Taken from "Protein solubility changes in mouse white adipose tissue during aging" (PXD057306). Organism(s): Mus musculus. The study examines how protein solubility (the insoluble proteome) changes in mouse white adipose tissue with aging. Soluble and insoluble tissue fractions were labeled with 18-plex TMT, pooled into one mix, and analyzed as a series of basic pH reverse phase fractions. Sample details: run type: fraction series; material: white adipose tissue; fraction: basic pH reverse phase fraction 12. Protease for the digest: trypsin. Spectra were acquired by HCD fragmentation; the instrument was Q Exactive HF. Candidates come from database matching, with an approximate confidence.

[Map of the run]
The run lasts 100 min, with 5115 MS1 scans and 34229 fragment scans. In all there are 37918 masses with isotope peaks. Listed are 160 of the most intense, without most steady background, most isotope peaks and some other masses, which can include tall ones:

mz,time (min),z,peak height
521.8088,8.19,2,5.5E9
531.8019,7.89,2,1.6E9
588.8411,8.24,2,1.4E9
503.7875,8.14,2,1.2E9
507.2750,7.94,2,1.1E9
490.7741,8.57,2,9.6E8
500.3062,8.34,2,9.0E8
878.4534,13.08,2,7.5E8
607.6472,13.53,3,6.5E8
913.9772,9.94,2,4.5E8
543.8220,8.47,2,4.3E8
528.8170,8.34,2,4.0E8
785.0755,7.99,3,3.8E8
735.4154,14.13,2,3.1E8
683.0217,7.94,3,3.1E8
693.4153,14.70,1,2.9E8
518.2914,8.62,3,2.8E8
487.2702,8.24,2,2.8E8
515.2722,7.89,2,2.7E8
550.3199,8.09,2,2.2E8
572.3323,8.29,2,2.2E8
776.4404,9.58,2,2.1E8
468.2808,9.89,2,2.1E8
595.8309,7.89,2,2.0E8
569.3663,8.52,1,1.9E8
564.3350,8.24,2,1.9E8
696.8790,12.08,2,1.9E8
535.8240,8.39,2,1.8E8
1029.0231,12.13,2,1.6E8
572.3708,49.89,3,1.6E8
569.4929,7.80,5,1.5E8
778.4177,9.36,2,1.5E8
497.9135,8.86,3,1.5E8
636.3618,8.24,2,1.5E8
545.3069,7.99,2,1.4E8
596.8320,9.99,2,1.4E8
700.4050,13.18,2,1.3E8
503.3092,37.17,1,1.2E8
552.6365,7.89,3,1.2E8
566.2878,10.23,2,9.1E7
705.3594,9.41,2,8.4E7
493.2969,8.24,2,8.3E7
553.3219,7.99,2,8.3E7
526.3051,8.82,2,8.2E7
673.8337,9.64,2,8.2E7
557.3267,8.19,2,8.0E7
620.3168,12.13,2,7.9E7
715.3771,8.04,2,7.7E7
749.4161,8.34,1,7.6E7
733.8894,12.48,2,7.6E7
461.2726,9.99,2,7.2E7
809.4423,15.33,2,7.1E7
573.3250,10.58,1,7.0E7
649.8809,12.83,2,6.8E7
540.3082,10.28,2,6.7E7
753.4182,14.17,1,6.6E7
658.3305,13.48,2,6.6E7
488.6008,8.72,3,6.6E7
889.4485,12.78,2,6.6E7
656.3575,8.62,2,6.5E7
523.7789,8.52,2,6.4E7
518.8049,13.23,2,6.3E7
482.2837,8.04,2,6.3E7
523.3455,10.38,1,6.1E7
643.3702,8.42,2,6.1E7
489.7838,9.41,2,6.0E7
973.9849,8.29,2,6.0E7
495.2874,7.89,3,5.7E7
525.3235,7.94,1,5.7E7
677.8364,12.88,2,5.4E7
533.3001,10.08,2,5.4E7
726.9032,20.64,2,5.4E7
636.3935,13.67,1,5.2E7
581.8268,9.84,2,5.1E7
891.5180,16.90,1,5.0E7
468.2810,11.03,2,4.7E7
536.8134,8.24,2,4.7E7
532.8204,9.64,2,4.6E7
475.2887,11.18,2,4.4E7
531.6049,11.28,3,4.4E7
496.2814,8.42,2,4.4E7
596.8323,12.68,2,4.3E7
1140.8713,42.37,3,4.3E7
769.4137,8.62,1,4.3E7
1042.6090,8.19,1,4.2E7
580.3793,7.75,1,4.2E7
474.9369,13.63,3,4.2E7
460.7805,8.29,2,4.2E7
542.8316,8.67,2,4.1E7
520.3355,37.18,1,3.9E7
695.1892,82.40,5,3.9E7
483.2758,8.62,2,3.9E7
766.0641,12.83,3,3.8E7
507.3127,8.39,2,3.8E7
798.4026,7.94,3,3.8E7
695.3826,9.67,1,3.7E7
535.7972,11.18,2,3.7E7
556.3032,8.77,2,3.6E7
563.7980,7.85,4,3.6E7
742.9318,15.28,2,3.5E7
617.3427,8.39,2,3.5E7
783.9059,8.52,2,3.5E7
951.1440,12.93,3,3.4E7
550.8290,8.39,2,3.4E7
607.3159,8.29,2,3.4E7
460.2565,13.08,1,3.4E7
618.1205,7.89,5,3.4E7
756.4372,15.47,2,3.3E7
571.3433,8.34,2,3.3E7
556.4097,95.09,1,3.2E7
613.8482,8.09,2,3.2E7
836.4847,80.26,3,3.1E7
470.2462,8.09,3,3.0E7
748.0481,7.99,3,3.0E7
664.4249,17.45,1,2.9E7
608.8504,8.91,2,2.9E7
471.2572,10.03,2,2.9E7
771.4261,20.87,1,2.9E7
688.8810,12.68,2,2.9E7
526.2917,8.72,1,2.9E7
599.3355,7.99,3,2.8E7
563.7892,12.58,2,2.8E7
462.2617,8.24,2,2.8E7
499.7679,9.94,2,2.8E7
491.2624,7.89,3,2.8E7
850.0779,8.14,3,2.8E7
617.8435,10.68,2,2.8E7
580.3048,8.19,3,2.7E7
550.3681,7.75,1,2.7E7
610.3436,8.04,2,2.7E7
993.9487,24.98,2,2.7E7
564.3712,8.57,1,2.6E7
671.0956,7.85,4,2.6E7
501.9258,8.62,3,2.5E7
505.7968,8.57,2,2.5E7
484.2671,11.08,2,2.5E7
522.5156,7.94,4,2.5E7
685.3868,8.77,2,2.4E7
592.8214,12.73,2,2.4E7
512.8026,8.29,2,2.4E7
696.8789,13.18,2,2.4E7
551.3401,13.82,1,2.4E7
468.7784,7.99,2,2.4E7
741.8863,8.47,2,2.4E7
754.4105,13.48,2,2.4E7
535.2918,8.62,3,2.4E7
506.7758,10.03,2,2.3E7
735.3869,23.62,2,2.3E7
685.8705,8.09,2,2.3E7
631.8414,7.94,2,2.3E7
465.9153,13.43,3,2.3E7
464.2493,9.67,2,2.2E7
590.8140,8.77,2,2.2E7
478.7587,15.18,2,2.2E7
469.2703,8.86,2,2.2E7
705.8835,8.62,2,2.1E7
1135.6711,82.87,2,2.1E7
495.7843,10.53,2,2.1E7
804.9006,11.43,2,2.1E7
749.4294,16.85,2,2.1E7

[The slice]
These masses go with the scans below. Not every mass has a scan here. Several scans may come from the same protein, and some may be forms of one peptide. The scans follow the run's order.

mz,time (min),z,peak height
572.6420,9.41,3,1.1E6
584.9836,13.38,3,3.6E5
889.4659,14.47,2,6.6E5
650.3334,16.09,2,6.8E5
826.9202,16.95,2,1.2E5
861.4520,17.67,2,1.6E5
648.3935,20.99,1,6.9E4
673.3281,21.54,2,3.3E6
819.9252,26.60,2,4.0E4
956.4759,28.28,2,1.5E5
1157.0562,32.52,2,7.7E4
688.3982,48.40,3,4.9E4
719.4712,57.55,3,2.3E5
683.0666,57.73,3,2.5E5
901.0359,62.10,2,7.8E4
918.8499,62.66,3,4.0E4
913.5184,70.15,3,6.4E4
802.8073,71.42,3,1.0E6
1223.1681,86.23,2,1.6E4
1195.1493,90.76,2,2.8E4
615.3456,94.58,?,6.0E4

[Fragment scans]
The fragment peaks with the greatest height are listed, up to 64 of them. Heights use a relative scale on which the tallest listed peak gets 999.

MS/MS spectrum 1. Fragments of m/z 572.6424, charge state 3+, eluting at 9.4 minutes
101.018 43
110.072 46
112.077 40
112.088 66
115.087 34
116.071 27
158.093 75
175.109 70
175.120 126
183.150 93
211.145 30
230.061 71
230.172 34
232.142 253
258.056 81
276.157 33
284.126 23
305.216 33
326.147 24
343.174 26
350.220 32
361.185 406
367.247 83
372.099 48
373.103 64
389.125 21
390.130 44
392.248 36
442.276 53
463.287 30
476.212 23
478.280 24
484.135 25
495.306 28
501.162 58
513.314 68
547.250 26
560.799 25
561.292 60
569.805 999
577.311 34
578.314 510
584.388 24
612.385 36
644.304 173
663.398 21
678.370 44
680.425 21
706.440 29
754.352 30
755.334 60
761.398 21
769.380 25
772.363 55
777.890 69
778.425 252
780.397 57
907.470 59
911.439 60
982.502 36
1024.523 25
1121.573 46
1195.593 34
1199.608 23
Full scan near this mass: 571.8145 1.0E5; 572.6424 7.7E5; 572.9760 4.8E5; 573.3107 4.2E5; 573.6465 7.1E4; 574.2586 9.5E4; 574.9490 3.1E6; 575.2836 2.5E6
Putative peptide: (tmtpro)-SADPIRQPADEGR
Chance of being right: 99%
Source protein: Thrombospondin type-1 domain-containing protein 7A (Thsd7a, Q69ZU6)
Fragment matches:
112.088,R-NH3 immonium
158.093,y1-NH3
175.120,y1
183.150,internal PI-CO
211.145,internal PI
232.142,y2
284.126,internal ADP
305.216,whole tag
343.174,y3-H2O
361.185,y3
367.247,internal PIR
392.248,b1
463.287,b2
476.212,y4
495.306,internal PIRQ
547.250,y5
560.799,y10-H2O++
561.292,y10-NH3++
569.805,y10++
578.314,b3
644.304,y6
663.398,internal PIRQPA
678.370,b10++
754.352,y7-H2O
755.334,y7-NH3
772.363,y7
911.439,y8-NH3
1024.523,y9-NH3
1121.573,y10-NH3

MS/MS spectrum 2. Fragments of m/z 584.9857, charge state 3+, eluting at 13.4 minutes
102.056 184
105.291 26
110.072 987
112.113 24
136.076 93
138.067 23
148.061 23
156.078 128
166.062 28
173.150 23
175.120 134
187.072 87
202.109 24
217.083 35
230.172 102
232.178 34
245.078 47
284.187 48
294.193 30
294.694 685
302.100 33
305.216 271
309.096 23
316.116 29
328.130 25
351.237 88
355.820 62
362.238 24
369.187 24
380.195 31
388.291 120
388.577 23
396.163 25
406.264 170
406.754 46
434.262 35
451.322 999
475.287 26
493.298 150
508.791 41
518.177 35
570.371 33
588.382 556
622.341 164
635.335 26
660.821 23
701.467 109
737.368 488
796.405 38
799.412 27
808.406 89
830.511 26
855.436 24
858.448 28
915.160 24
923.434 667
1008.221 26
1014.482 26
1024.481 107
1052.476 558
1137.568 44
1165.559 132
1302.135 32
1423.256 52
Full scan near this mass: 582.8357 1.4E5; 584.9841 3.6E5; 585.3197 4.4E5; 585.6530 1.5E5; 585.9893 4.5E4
Putative peptide: (tmtpro)-TSEDADELHK(tmtpro)
Chance of being right: 99%
Source protein: Nuclear pore complex protein Nup50 (Nup50, Q9JIH2)
Fragment matches:
102.056,E immonium
110.072,H immonium
187.072,internal DA
217.083,internal SE
245.078,internal ED
294.694,y2++
302.100,internal DAD
305.216,whole tag
316.116,internal EDA
351.237,y3++
380.195,internal ELH
406.264,b1
406.754,y4-H2O++
451.322,y1
475.287,b2-H2O
493.298,b2
508.791,y6++
570.371,y2-H2O
588.382,y2
622.341,b3
701.467,y3
737.368,b4
808.406,b5
830.511,y4
923.434,b6
1024.481,a7
1052.476,b7
1137.568,a8
1165.559,b8

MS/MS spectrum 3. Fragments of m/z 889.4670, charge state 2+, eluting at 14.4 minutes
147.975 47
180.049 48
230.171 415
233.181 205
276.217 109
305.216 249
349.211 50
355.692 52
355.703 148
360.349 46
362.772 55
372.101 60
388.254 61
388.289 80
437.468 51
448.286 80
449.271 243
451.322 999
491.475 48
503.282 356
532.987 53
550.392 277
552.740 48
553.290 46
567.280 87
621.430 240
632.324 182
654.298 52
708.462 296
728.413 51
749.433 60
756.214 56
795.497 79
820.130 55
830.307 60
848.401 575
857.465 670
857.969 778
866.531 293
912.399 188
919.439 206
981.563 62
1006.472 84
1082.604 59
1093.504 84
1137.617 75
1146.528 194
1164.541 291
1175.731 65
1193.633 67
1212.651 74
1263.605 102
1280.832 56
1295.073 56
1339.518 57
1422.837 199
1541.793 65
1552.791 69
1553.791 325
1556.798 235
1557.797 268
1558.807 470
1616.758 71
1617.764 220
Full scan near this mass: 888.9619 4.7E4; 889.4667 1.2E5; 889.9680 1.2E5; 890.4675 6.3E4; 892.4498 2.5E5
Putative peptide: (tmtpro)-M(ox)DETDASSAVK(tmtpro)
Chance of being right: 99%
Source protein: TAR DNA-binding protein 43 (Tardbp, Q921F2)
Fragment matches:
305.216,whole tag
451.322,y1
503.282,b2-CH4SO
550.392,y2
567.280,b2
621.430,y3
632.324,b3-CH4SO
708.462,y4
795.497,y5
848.401,b5-CH4SO
857.465,prec-CH4SO++
857.969,prec-CH4SO++ 13C
866.531,y6
912.399,b5
919.439,b6-CH4SO
981.563,y7
1006.472,b7-CH4SO
1082.604,y8
1093.504,b8-CH4SO
1164.541,b9-CH4SO
1193.633,y9-H2O
1263.605,b10-CH4SO

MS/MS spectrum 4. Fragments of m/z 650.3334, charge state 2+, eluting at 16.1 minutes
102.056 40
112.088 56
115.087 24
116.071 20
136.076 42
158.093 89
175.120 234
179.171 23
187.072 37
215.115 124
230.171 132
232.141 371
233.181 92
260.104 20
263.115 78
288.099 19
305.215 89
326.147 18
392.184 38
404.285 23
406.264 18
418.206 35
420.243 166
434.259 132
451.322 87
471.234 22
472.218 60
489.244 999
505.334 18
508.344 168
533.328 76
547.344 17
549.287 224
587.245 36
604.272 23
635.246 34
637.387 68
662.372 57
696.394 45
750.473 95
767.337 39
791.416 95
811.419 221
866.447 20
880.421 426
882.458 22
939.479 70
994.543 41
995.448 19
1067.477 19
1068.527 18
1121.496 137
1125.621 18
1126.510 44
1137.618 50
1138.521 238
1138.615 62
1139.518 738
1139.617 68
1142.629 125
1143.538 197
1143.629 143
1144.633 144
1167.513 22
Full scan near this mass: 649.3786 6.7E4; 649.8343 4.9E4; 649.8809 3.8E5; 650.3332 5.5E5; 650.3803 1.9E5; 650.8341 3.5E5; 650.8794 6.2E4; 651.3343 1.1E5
Putative peptide: (tmtpro)-DLYDAGEGR
Chance of being right: 99%
Source protein: Annexin A13 (Anxa13, Q99JG3)
Fragment matches:
102.056,E immonium
112.088,R-NH3 immonium
136.076,Y immonium
158.093,y1-NH3
175.120,y1
187.072,internal DA
215.115,y2-NH3
232.141,y2
305.215,whole tag
392.184,internal LYD
418.206,y4
420.243,b1
471.234,y5-H2O
472.218,y5-NH3
489.244,y5
505.334,a2
533.328,b2
587.245,y6-NH3
604.272,y6
696.394,b3
767.337,y7
811.419,b4
880.421,y8
882.458,b5
939.479,b6
1068.527,b7

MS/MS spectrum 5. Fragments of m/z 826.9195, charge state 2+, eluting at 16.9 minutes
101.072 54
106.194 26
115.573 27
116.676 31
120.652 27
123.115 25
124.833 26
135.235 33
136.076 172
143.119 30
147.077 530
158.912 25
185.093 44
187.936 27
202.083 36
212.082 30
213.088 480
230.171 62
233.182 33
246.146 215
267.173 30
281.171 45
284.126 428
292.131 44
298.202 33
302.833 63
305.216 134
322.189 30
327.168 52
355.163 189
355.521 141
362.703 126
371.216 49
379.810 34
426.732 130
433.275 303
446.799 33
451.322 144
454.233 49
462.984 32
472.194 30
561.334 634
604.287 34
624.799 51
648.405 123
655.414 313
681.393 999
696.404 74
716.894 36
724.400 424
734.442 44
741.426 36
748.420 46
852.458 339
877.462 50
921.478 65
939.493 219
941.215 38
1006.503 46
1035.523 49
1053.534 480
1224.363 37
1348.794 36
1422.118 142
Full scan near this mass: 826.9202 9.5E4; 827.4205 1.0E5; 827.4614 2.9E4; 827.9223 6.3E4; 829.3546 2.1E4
Putative peptide: (tmtpro)-QQYQSNPDAAVQ
Chance of being right: 99%
Source protein: 3-phosphoinositide-dependent protein kinase 1 (Pdpk1, Q9Z2A0)
Fragment matches:
101.072,Q immonium
136.076,Y immonium
147.077,y1
185.093,internal PD-CO
202.083,internal SN
213.088,internal PD
246.146,y2
284.126,internal PDA
292.131,internal QY
305.216,whole tag
355.163,internal PDAA
433.275,b1
454.233,internal PDAAV
561.334,b2
696.404,a3
724.400,b3
852.458,b4
921.478,b5-H2O
939.493,b5
1035.523,b6-H2O
1053.534,b6

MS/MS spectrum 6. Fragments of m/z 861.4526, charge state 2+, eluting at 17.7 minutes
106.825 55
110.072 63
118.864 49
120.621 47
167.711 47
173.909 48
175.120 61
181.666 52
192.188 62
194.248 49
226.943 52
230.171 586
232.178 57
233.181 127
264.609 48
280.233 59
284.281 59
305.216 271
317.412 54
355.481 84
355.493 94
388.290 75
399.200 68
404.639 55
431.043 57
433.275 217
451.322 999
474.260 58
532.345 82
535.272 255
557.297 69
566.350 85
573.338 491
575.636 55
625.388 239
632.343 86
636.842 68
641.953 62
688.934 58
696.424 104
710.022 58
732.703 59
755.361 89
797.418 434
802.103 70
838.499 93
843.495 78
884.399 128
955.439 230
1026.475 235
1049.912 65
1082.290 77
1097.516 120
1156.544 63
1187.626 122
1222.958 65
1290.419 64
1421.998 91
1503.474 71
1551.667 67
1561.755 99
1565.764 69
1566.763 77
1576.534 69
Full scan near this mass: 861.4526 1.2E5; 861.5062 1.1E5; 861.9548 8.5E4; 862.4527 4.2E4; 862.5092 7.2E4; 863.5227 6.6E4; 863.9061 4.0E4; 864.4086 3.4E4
Putative peptide: (tmtpro)-DDGYEAAASSK(tmtpro)
Chance of being right: 99%
Source protein: U4/U6.U5 tri-snRNP-associated protein 1 (Sart1, Q9Z315)
Fragment matches:
305.216,whole tag
451.322,y1
535.272,b2
557.297,y8-NH3++
625.388,y3
696.424,y4
755.361,b4
838.499,y6
884.399,b5
955.439,b6
1026.475,b7
1097.516,b8
1187.626,y9

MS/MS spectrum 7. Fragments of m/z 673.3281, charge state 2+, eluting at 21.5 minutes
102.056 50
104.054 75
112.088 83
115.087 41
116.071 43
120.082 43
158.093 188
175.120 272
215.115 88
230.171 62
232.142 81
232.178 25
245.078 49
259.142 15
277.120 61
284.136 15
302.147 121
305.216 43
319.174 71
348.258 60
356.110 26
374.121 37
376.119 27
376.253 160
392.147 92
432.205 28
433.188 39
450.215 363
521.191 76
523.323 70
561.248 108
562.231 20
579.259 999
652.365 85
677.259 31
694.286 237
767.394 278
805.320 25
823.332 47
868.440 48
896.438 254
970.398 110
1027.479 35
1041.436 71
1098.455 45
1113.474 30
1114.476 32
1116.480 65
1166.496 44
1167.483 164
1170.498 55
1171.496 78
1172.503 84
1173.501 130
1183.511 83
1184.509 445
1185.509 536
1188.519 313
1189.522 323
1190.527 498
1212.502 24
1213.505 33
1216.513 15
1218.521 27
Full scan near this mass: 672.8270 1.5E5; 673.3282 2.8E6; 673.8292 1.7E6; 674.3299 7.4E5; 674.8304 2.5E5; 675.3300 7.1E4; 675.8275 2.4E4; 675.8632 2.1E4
Putative peptide: (tmtpro)-AFEDEMSGR
Chance of being right: 99%
Source protein: Spectrin beta chain, non-erythrocytic 1 (Sptbn1, Q62261)
Fragment matches:
102.056,E immonium
104.054,M immonium
112.088,R-NH3 immonium
120.082,F immonium
158.093,y1-NH3
175.120,y1
215.115,y2-NH3
232.142,y2
245.078,internal ED
277.120,internal FE
302.147,y3-NH3
305.216,whole tag
319.174,y3
348.258,a1
356.110,internal EDE-H2O
374.121,internal EDE
376.119,internal DEM
376.253,b1
392.147,internal FED
432.205,y4-H2O
433.188,y4-NH3
450.215,y4
521.191,internal FEDE
523.323,b2
561.248,y5-H2O
562.231,y5-NH3
579.259,y5
652.365,b3
677.259,y6-NH3
694.286,y6
767.394,b4
805.320,y7-H2O
823.332,y7
868.440,a5
896.438,b5
970.398,y8
1027.479,b6

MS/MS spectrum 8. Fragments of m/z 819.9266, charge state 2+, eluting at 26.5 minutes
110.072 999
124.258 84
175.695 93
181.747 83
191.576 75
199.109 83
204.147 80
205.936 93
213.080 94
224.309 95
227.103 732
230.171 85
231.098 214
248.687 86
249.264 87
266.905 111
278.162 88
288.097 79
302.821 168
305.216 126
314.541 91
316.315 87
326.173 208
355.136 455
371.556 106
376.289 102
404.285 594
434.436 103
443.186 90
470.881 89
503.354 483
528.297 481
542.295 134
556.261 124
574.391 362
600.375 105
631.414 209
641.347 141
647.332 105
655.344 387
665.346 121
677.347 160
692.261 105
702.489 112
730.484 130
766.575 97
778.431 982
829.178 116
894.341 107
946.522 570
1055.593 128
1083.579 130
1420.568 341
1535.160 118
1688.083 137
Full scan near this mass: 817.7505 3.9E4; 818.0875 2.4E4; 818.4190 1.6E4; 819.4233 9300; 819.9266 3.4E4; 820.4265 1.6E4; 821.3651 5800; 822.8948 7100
Putative peptide: (tmtpro)-GESSLPAHPEVPD
Chance of being right: 98%
Source protein: LIM domain kinase 1 (Limk1, P53668)
Fragment matches:
110.072,H immonium
231.098,y2
305.216,whole tag
326.173,internal PEV
542.295,b8++
556.261,y5
647.332,b4-H2O
655.344,b10++
665.346,b4
778.431,b5
946.522,b7
1055.593,a8
1083.579,b8

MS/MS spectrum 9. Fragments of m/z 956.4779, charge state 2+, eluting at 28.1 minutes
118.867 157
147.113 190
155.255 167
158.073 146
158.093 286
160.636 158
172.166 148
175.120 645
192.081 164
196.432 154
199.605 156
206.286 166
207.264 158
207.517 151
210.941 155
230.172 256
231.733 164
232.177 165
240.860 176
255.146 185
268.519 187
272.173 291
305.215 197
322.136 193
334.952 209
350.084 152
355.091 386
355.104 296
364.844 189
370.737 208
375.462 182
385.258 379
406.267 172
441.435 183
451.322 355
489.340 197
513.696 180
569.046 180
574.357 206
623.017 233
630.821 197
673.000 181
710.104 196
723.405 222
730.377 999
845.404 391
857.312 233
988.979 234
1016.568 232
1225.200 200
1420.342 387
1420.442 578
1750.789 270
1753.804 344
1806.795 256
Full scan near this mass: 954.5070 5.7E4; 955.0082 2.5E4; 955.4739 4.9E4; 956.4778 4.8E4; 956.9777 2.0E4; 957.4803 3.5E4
Putative peptide: (tmtpro)-TSVMTQDDSEELPR
Chance of being right: 99%
Source protein: Nuclear pore complex protein Nup107 (Nup107, Q8BH74)
Fragment matches:
158.093,y1-NH3
175.120,y1
255.146,y2-NH3
272.173,y2
305.215,whole tag
385.258,y3
406.267,b1
574.357,b3-H2O
723.405,b4
730.377,y6
845.404,y7

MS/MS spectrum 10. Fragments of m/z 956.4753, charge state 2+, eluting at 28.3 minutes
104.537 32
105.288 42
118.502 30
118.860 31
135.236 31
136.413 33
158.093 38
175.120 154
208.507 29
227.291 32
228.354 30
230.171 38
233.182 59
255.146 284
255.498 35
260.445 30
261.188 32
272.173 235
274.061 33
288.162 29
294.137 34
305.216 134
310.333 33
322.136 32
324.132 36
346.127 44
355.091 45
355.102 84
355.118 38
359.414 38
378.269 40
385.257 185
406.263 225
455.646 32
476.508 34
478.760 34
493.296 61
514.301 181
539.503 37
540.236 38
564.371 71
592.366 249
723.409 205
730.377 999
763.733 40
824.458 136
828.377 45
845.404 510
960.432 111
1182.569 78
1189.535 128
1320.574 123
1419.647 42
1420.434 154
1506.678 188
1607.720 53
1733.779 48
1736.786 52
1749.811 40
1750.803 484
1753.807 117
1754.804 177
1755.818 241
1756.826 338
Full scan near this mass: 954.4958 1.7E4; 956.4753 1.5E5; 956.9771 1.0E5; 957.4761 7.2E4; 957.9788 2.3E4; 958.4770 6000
Same precursor as scan 9 and at about the same time. Shared peaks include that scan's b1, b4, y1, y2, y3, y6 and y7.
Putative peptide: (tmtpro)-TSVMTQDDSEELPR
Chance of being right: 99%
Source protein: Nuclear pore complex protein Nup107 (Nup107, Q8BH74)
Fragment matches:
158.093,y1-NH3
175.120,y1
255.146,y2-NH3
272.173,y2
305.216,whole tag
346.127,internal SEE
378.269,a1
385.257,y3
406.263,b1
493.296,b2
514.301,y4
564.371,a3
592.366,b3
723.409,b4
730.377,y6
824.458,b5
828.377,y7-NH3
845.404,y7
960.432,y8
1182.569,b8
1189.535,y10
1320.574,y11
1419.647,y12
1506.678,y13

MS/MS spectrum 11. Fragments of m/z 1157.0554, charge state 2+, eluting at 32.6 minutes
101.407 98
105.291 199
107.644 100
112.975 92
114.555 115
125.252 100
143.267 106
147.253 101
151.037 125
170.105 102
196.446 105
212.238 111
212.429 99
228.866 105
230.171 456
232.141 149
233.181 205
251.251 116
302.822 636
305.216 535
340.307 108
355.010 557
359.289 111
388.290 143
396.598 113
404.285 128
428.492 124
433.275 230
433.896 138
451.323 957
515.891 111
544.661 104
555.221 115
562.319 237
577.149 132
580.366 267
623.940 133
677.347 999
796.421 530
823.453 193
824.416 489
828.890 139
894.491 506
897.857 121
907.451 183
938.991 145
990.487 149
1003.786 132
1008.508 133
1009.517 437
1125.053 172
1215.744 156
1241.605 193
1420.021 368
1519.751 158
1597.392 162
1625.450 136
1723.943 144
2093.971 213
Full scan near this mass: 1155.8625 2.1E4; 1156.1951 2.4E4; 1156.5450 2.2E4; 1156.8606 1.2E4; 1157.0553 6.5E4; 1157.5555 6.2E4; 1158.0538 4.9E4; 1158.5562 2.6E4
Putative peptide: (tmtpro)-QEDFM(ox)TTMDANEEK(tmtpro)
Chance of being right: 95%
Source protein: Spectrin beta chain, non-erythrocytic 1 (Sptbn1, Q62261)
Fragment matches:
305.216,whole tag
433.275,b1
451.323,y1
562.319,b2
580.366,y2
677.347,b3
796.421,a4
823.453,y4
824.416,b4
894.491,y5
907.451,b5-CH4SO
1008.508,b6-CH4SO
1009.517,y6
1125.053,prec-CH4SO++
1241.605,y8

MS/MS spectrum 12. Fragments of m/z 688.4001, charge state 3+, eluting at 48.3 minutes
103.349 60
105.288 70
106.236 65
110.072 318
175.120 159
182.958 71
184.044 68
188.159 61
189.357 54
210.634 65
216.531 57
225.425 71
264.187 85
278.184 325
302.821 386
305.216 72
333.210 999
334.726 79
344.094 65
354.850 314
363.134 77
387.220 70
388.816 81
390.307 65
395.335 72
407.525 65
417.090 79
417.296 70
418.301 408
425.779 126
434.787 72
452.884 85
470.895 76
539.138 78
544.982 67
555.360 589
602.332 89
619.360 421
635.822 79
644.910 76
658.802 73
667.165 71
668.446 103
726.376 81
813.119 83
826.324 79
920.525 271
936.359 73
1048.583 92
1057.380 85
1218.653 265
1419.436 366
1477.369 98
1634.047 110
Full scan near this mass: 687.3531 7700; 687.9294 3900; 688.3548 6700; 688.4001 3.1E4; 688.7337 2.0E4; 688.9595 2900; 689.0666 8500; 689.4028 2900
Putative peptide: (tmtpro)-IHLISM(ox)QSTIPYALR
Chance of being right: 99%
Source protein: Fibrinogen gamma chain (Fgg, Q8VCM7)
Fragment matches:
110.072,H immonium
175.120,y1
278.184,b2++
305.216,whole tag
334.726,b3++
363.134,internal SM(ox)Q
390.307,a1
418.301,b1
425.779,b5-H2O++
434.787,b5++
555.360,b2
602.332,y5-NH3
619.360,y5
668.446,b3
920.525,y8
1048.583,y9
1218.653,y11-CH4SO

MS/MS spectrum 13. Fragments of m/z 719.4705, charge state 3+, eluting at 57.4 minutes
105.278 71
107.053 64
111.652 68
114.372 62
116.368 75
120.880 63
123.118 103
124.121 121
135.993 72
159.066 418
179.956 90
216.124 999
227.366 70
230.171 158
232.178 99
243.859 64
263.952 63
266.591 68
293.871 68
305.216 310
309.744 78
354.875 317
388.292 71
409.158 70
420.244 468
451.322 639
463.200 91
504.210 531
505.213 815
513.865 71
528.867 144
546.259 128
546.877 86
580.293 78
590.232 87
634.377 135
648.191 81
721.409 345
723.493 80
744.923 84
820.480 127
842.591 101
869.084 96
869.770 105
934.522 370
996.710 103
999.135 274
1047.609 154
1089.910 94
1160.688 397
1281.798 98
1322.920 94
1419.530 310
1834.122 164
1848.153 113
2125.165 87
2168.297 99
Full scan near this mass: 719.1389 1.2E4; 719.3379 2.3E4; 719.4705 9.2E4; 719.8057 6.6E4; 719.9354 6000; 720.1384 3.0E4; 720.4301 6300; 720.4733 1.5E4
Putative peptide: (tmtpro)-DLTSVNILLK(tmtpro)K(tmtpro)
Chance of being right: 99%
Source protein: Spectrin beta chain, non-erythrocytic 1 (Sptbn1, Q62261)
Fragment matches:
305.216,whole tag
420.244,b1
451.322,y1
634.377,b3
721.409,b4
820.480,b5
869.084,y10++
934.522,b6
996.710,y3
1047.609,b7
1160.688,b8

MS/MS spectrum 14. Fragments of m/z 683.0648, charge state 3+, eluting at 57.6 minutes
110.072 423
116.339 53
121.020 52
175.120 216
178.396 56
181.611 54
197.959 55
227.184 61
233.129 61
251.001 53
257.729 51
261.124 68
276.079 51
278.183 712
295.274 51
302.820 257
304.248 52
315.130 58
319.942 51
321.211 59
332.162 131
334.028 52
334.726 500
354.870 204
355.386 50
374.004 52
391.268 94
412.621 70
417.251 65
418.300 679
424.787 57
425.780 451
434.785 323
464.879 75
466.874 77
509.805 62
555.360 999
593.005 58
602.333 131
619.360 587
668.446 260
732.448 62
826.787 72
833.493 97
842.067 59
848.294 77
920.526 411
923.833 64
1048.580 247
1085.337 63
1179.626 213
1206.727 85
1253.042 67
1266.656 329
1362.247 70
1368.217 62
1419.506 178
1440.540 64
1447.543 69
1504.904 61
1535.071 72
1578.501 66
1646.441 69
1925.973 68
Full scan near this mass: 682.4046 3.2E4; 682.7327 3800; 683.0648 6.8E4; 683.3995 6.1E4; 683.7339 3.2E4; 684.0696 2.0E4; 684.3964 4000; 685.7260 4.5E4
Against scan 12, this peptide measures about 16.01 Da lighter. The peaks in common include scan 12's b2++, b3, b3++, b5++, y1, y5, y8 and y9.
Putative peptide: (tmtpro)-IHLISMQSTIPYALR
Chance of being right: 99%
Source protein: Fibrinogen gamma chain (Fgg, Q8VCM7)
Fragment matches:
110.072,H immonium
175.120,y1
233.129,internal PY-CO
261.124,internal PY
278.183,b2++
332.162,internal PYA
334.726,b3++
391.268,b4++
417.251,y7++
418.300,b1
425.780,b5-H2O++
434.785,b5++
555.360,b2
602.333,y5-NH3
619.360,y5
668.446,b3
732.448,y6
833.493,y7
920.526,y8
1048.580,y9
1179.626,y10
1266.656,y11

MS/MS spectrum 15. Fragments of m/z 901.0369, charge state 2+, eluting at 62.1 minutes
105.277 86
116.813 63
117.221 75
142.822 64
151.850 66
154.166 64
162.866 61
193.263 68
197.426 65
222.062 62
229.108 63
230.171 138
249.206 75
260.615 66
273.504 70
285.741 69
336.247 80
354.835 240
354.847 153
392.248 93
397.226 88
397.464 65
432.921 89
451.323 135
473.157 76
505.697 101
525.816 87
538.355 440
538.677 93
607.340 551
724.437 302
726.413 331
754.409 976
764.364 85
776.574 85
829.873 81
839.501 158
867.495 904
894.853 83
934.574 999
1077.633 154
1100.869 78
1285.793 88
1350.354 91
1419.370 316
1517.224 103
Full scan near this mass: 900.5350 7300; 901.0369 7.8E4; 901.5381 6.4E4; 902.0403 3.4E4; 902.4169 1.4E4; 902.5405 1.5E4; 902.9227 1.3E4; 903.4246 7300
Putative peptide: (tmtpro)-SSQFLPLWSK(tmtpro)
Chance of being right: 99%
Source protein: Kelch-like ECH-associated protein 1 (Keap1, Q9Z2X8)
Fragment matches:
392.248,b1
397.226,internal PLW
451.323,y1
538.355,y2
607.340,b3
724.437,y3
726.413,a4
754.409,b4
839.501,a5
867.495,b5
934.574,y5
1077.633,b7

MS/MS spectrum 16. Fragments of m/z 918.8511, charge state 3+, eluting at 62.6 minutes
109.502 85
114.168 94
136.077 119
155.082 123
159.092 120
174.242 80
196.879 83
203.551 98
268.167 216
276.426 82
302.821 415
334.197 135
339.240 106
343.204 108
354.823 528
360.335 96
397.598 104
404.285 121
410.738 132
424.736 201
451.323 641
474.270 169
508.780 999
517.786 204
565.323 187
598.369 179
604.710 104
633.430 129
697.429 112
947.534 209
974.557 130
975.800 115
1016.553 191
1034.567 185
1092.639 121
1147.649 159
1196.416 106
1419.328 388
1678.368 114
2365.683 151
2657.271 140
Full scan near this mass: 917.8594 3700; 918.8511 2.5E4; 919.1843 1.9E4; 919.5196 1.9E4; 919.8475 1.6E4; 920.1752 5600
Putative peptide: (tmtpro)-HGVSYVSLWPGLVQTEM(ox)VK(tmtpro)
Chance of being right: 90%
Source protein: Dehydrogenase/reductase SDR family member 1 (Dhrs1, Q99L04)
Fragment matches:
136.077,Y immonium
155.082,internal PG
159.092,W immonium
268.167,internal PGL
334.197,b4-H2O++
343.204,b4++
424.736,b5++
451.323,y1
474.270,b6++
508.780,b7-H2O++
517.786,b7++
565.323,b8-H2O++
598.369,b3
633.430,y3-CH4SO
697.429,y3
947.534,b6
1016.553,b7-H2O
1034.567,b7
1147.649,b8

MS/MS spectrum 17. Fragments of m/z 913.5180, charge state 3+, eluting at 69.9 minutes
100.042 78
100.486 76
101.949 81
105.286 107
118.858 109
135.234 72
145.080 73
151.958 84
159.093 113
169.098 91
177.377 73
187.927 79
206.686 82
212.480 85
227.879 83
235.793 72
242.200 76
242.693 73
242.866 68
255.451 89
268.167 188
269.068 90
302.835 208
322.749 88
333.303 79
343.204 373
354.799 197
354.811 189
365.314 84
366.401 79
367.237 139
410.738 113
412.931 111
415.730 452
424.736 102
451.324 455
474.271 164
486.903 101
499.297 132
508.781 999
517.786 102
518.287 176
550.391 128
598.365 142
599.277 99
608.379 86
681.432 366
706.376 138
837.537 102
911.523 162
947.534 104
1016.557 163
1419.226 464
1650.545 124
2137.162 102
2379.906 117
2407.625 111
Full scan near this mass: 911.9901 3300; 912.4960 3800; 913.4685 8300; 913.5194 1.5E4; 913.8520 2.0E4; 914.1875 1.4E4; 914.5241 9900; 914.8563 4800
Compared with scan 16, the neutral mass is about 16.00 Da lighter. Shared peaks include scan 16's b3, b4++, b5++, b6, b6++, b7++ and y1. Moved by the same mass: scan 16's y3 to 681.432.
Putative peptide: (tmtpro)-HGVSYVSLWPGLVQTEMVK(tmtpro)
Chance of being right: 99%
Source protein: Dehydrogenase/reductase SDR family member 1 (Dhrs1, Q99L04)
Fragment matches:
159.093,W immonium
268.167,internal PGL
343.204,b4++
367.237,internal PGLV
415.730,b5-H2O++
424.736,b5++
451.324,y1
474.271,b6++
499.297,b2
508.781,b7-H2O++
517.786,b7++
550.391,y2
598.365,b3
681.432,y3
911.523,y5
947.534,b6
1016.557,b7-H2O

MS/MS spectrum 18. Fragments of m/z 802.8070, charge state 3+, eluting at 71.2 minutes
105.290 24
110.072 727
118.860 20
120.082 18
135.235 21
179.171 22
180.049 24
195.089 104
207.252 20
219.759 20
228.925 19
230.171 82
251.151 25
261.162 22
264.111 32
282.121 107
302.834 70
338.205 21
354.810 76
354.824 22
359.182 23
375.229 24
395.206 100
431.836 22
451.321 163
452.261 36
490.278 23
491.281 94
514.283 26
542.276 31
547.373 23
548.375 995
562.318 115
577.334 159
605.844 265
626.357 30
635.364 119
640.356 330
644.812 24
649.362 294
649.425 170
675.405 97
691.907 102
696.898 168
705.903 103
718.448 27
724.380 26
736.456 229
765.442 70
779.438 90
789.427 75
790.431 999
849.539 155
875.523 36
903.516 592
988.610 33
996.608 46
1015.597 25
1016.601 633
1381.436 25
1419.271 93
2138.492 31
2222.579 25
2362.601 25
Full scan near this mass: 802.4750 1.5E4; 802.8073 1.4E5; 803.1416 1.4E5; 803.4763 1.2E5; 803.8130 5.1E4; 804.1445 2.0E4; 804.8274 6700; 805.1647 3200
Putative peptide: (tmtpro)-GEALDLLHGSLFLSTPK(tmtpro)
Chance of being right: 99%
Source protein: L-lactate dehydrogenase C chain (Ldhc, P00342)
Fragment matches:
110.072,H immonium
120.082,F immonium
195.089,internal HG
251.151,internal LH
261.162,internal LF
264.111,internal HGS-H2O
282.121,internal HGS
395.206,internal LHGS
451.321,y1
491.281,b2
548.375,y2
562.318,b3
577.334,b8++
605.844,b9++
640.356,b10-H2O++
649.362,b10++
649.425,y3
675.405,b4
696.898,b11-H2O++
705.903,b11++
718.448,y4-H2O
736.456,y4
779.438,b12++
790.431,b5
849.539,y5
875.523,a6
903.516,b6
988.610,a7
996.608,y6
1016.601,b7

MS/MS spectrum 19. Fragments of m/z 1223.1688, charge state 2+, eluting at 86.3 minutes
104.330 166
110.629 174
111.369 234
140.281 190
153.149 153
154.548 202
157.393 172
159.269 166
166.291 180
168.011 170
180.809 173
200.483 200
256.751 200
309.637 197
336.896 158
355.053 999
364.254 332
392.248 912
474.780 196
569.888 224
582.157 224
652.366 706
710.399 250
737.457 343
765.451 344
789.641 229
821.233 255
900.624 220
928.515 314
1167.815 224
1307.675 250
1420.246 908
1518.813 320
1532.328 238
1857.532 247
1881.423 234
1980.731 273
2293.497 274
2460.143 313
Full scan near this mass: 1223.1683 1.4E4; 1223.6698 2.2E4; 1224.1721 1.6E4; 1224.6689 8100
Putative peptide: (tmtpro)-SPYLYPLYGLGELPQGFAR
Chance of being right: 90%
Source protein: Rab GDP dissociation inhibitor beta (Gdi2, Q61598) (or a close relative)
Fragment matches:
364.254,a1
392.248,b1
652.366,b3
737.457,a4
765.451,b4
928.515,b5
1307.675,y12

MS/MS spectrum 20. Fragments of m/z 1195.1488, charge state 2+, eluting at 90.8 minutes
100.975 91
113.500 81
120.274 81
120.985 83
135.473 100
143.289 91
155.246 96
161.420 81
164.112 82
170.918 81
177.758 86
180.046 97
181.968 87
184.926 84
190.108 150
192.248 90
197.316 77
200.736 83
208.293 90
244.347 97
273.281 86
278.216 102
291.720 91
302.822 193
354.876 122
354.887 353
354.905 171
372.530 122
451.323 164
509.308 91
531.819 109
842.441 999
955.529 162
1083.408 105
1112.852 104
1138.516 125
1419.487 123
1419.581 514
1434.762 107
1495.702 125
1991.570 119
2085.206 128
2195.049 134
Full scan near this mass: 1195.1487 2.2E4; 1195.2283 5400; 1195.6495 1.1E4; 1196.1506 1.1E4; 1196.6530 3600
Putative peptide: (tmtpro)-GFAFDIPGFYDSGFLK(tmtpro)
Chance of being right: 90%
Source protein: Ribosyldihydronicotinamide dehydrogenase [quinone] (Nqo2, Q9JI75)
Fragment matches:
451.323,y1
509.308,b2
842.441,b5
955.529,b6
1434.762,y10

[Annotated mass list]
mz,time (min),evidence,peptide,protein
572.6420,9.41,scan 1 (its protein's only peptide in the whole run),(tmtpro)-SADPIRQPADEGR,Thsd7a (rests on one peptide)
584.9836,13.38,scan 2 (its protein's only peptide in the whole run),(tmtpro)-TSEDADELHK(tmtpro),Nup50 (rests on one peptide)
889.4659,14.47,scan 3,(tmtpro)-M(ox)DETDASSAVK(tmtpro),Tardbp
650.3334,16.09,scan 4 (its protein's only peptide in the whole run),(tmtpro)-DLYDAGEGR,Anxa13 (rests on one peptide)
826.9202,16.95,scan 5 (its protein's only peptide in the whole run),(tmtpro)-QQYQSNPDAAVQ,Pdpk1 (rests on one peptide)
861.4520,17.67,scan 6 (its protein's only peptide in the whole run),(tmtpro)-DDGYEAAASSK(tmtpro),Sart1 (rests on one peptide)
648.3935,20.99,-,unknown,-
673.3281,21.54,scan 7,(tmtpro)-AFEDEMSGR,Sptbn1
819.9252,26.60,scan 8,(tmtpro)-GESSLPAHPEVPD,Limk1
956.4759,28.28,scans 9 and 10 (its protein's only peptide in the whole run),(tmtpro)-TSVMTQDDSEELPR,Nup107 (rests on one peptide)
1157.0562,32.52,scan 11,(tmtpro)-QEDFM(ox)TTMDANEEK(tmtpro),Sptbn1
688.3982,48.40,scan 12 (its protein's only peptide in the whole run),(tmtpro)-IHLISM(ox)QSTIPYALR,Fgg (rests on one peptide)
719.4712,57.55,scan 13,(tmtpro)-DLTSVNILLK(tmtpro)K(tmtpro),Sptbn1
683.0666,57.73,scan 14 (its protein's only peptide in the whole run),(tmtpro)-IHLISMQSTIPYALR,Fgg (rests on one peptide)
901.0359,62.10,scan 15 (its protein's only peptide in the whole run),(tmtpro)-SSQFLPLWSK(tmtpro),Keap1 (rests on one peptide)
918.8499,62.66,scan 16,(tmtpro)-HGVSYVSLWPGLVQTEM(ox)VK(tmtpro),Dhrs1
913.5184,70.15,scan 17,(tmtpro)-HGVSYVSLWPGLVQTEMVK(tmtpro),Dhrs1
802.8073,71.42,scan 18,(tmtpro)-GEALDLLHGSLFLSTPK(tmtpro),Ldhc
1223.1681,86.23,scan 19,(tmtpro)-SPYLYPLYGLGELPQGFAR,Gdi2 (or a close relative)
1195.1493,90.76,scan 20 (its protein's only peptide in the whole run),(tmtpro)-GFAFDIPGFYDSGFLK(tmtpro),Nqo2 (rests on one peptide)
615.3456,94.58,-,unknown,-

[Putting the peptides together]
- Scans 7, 11 and 13: 3 peptides of Spectrin beta chain, non-erythrocytic 1 (Sptbn1, Q62261). These scans cover residues 682-690, 1211-1224 and 1411-1421 of its 2363 residues.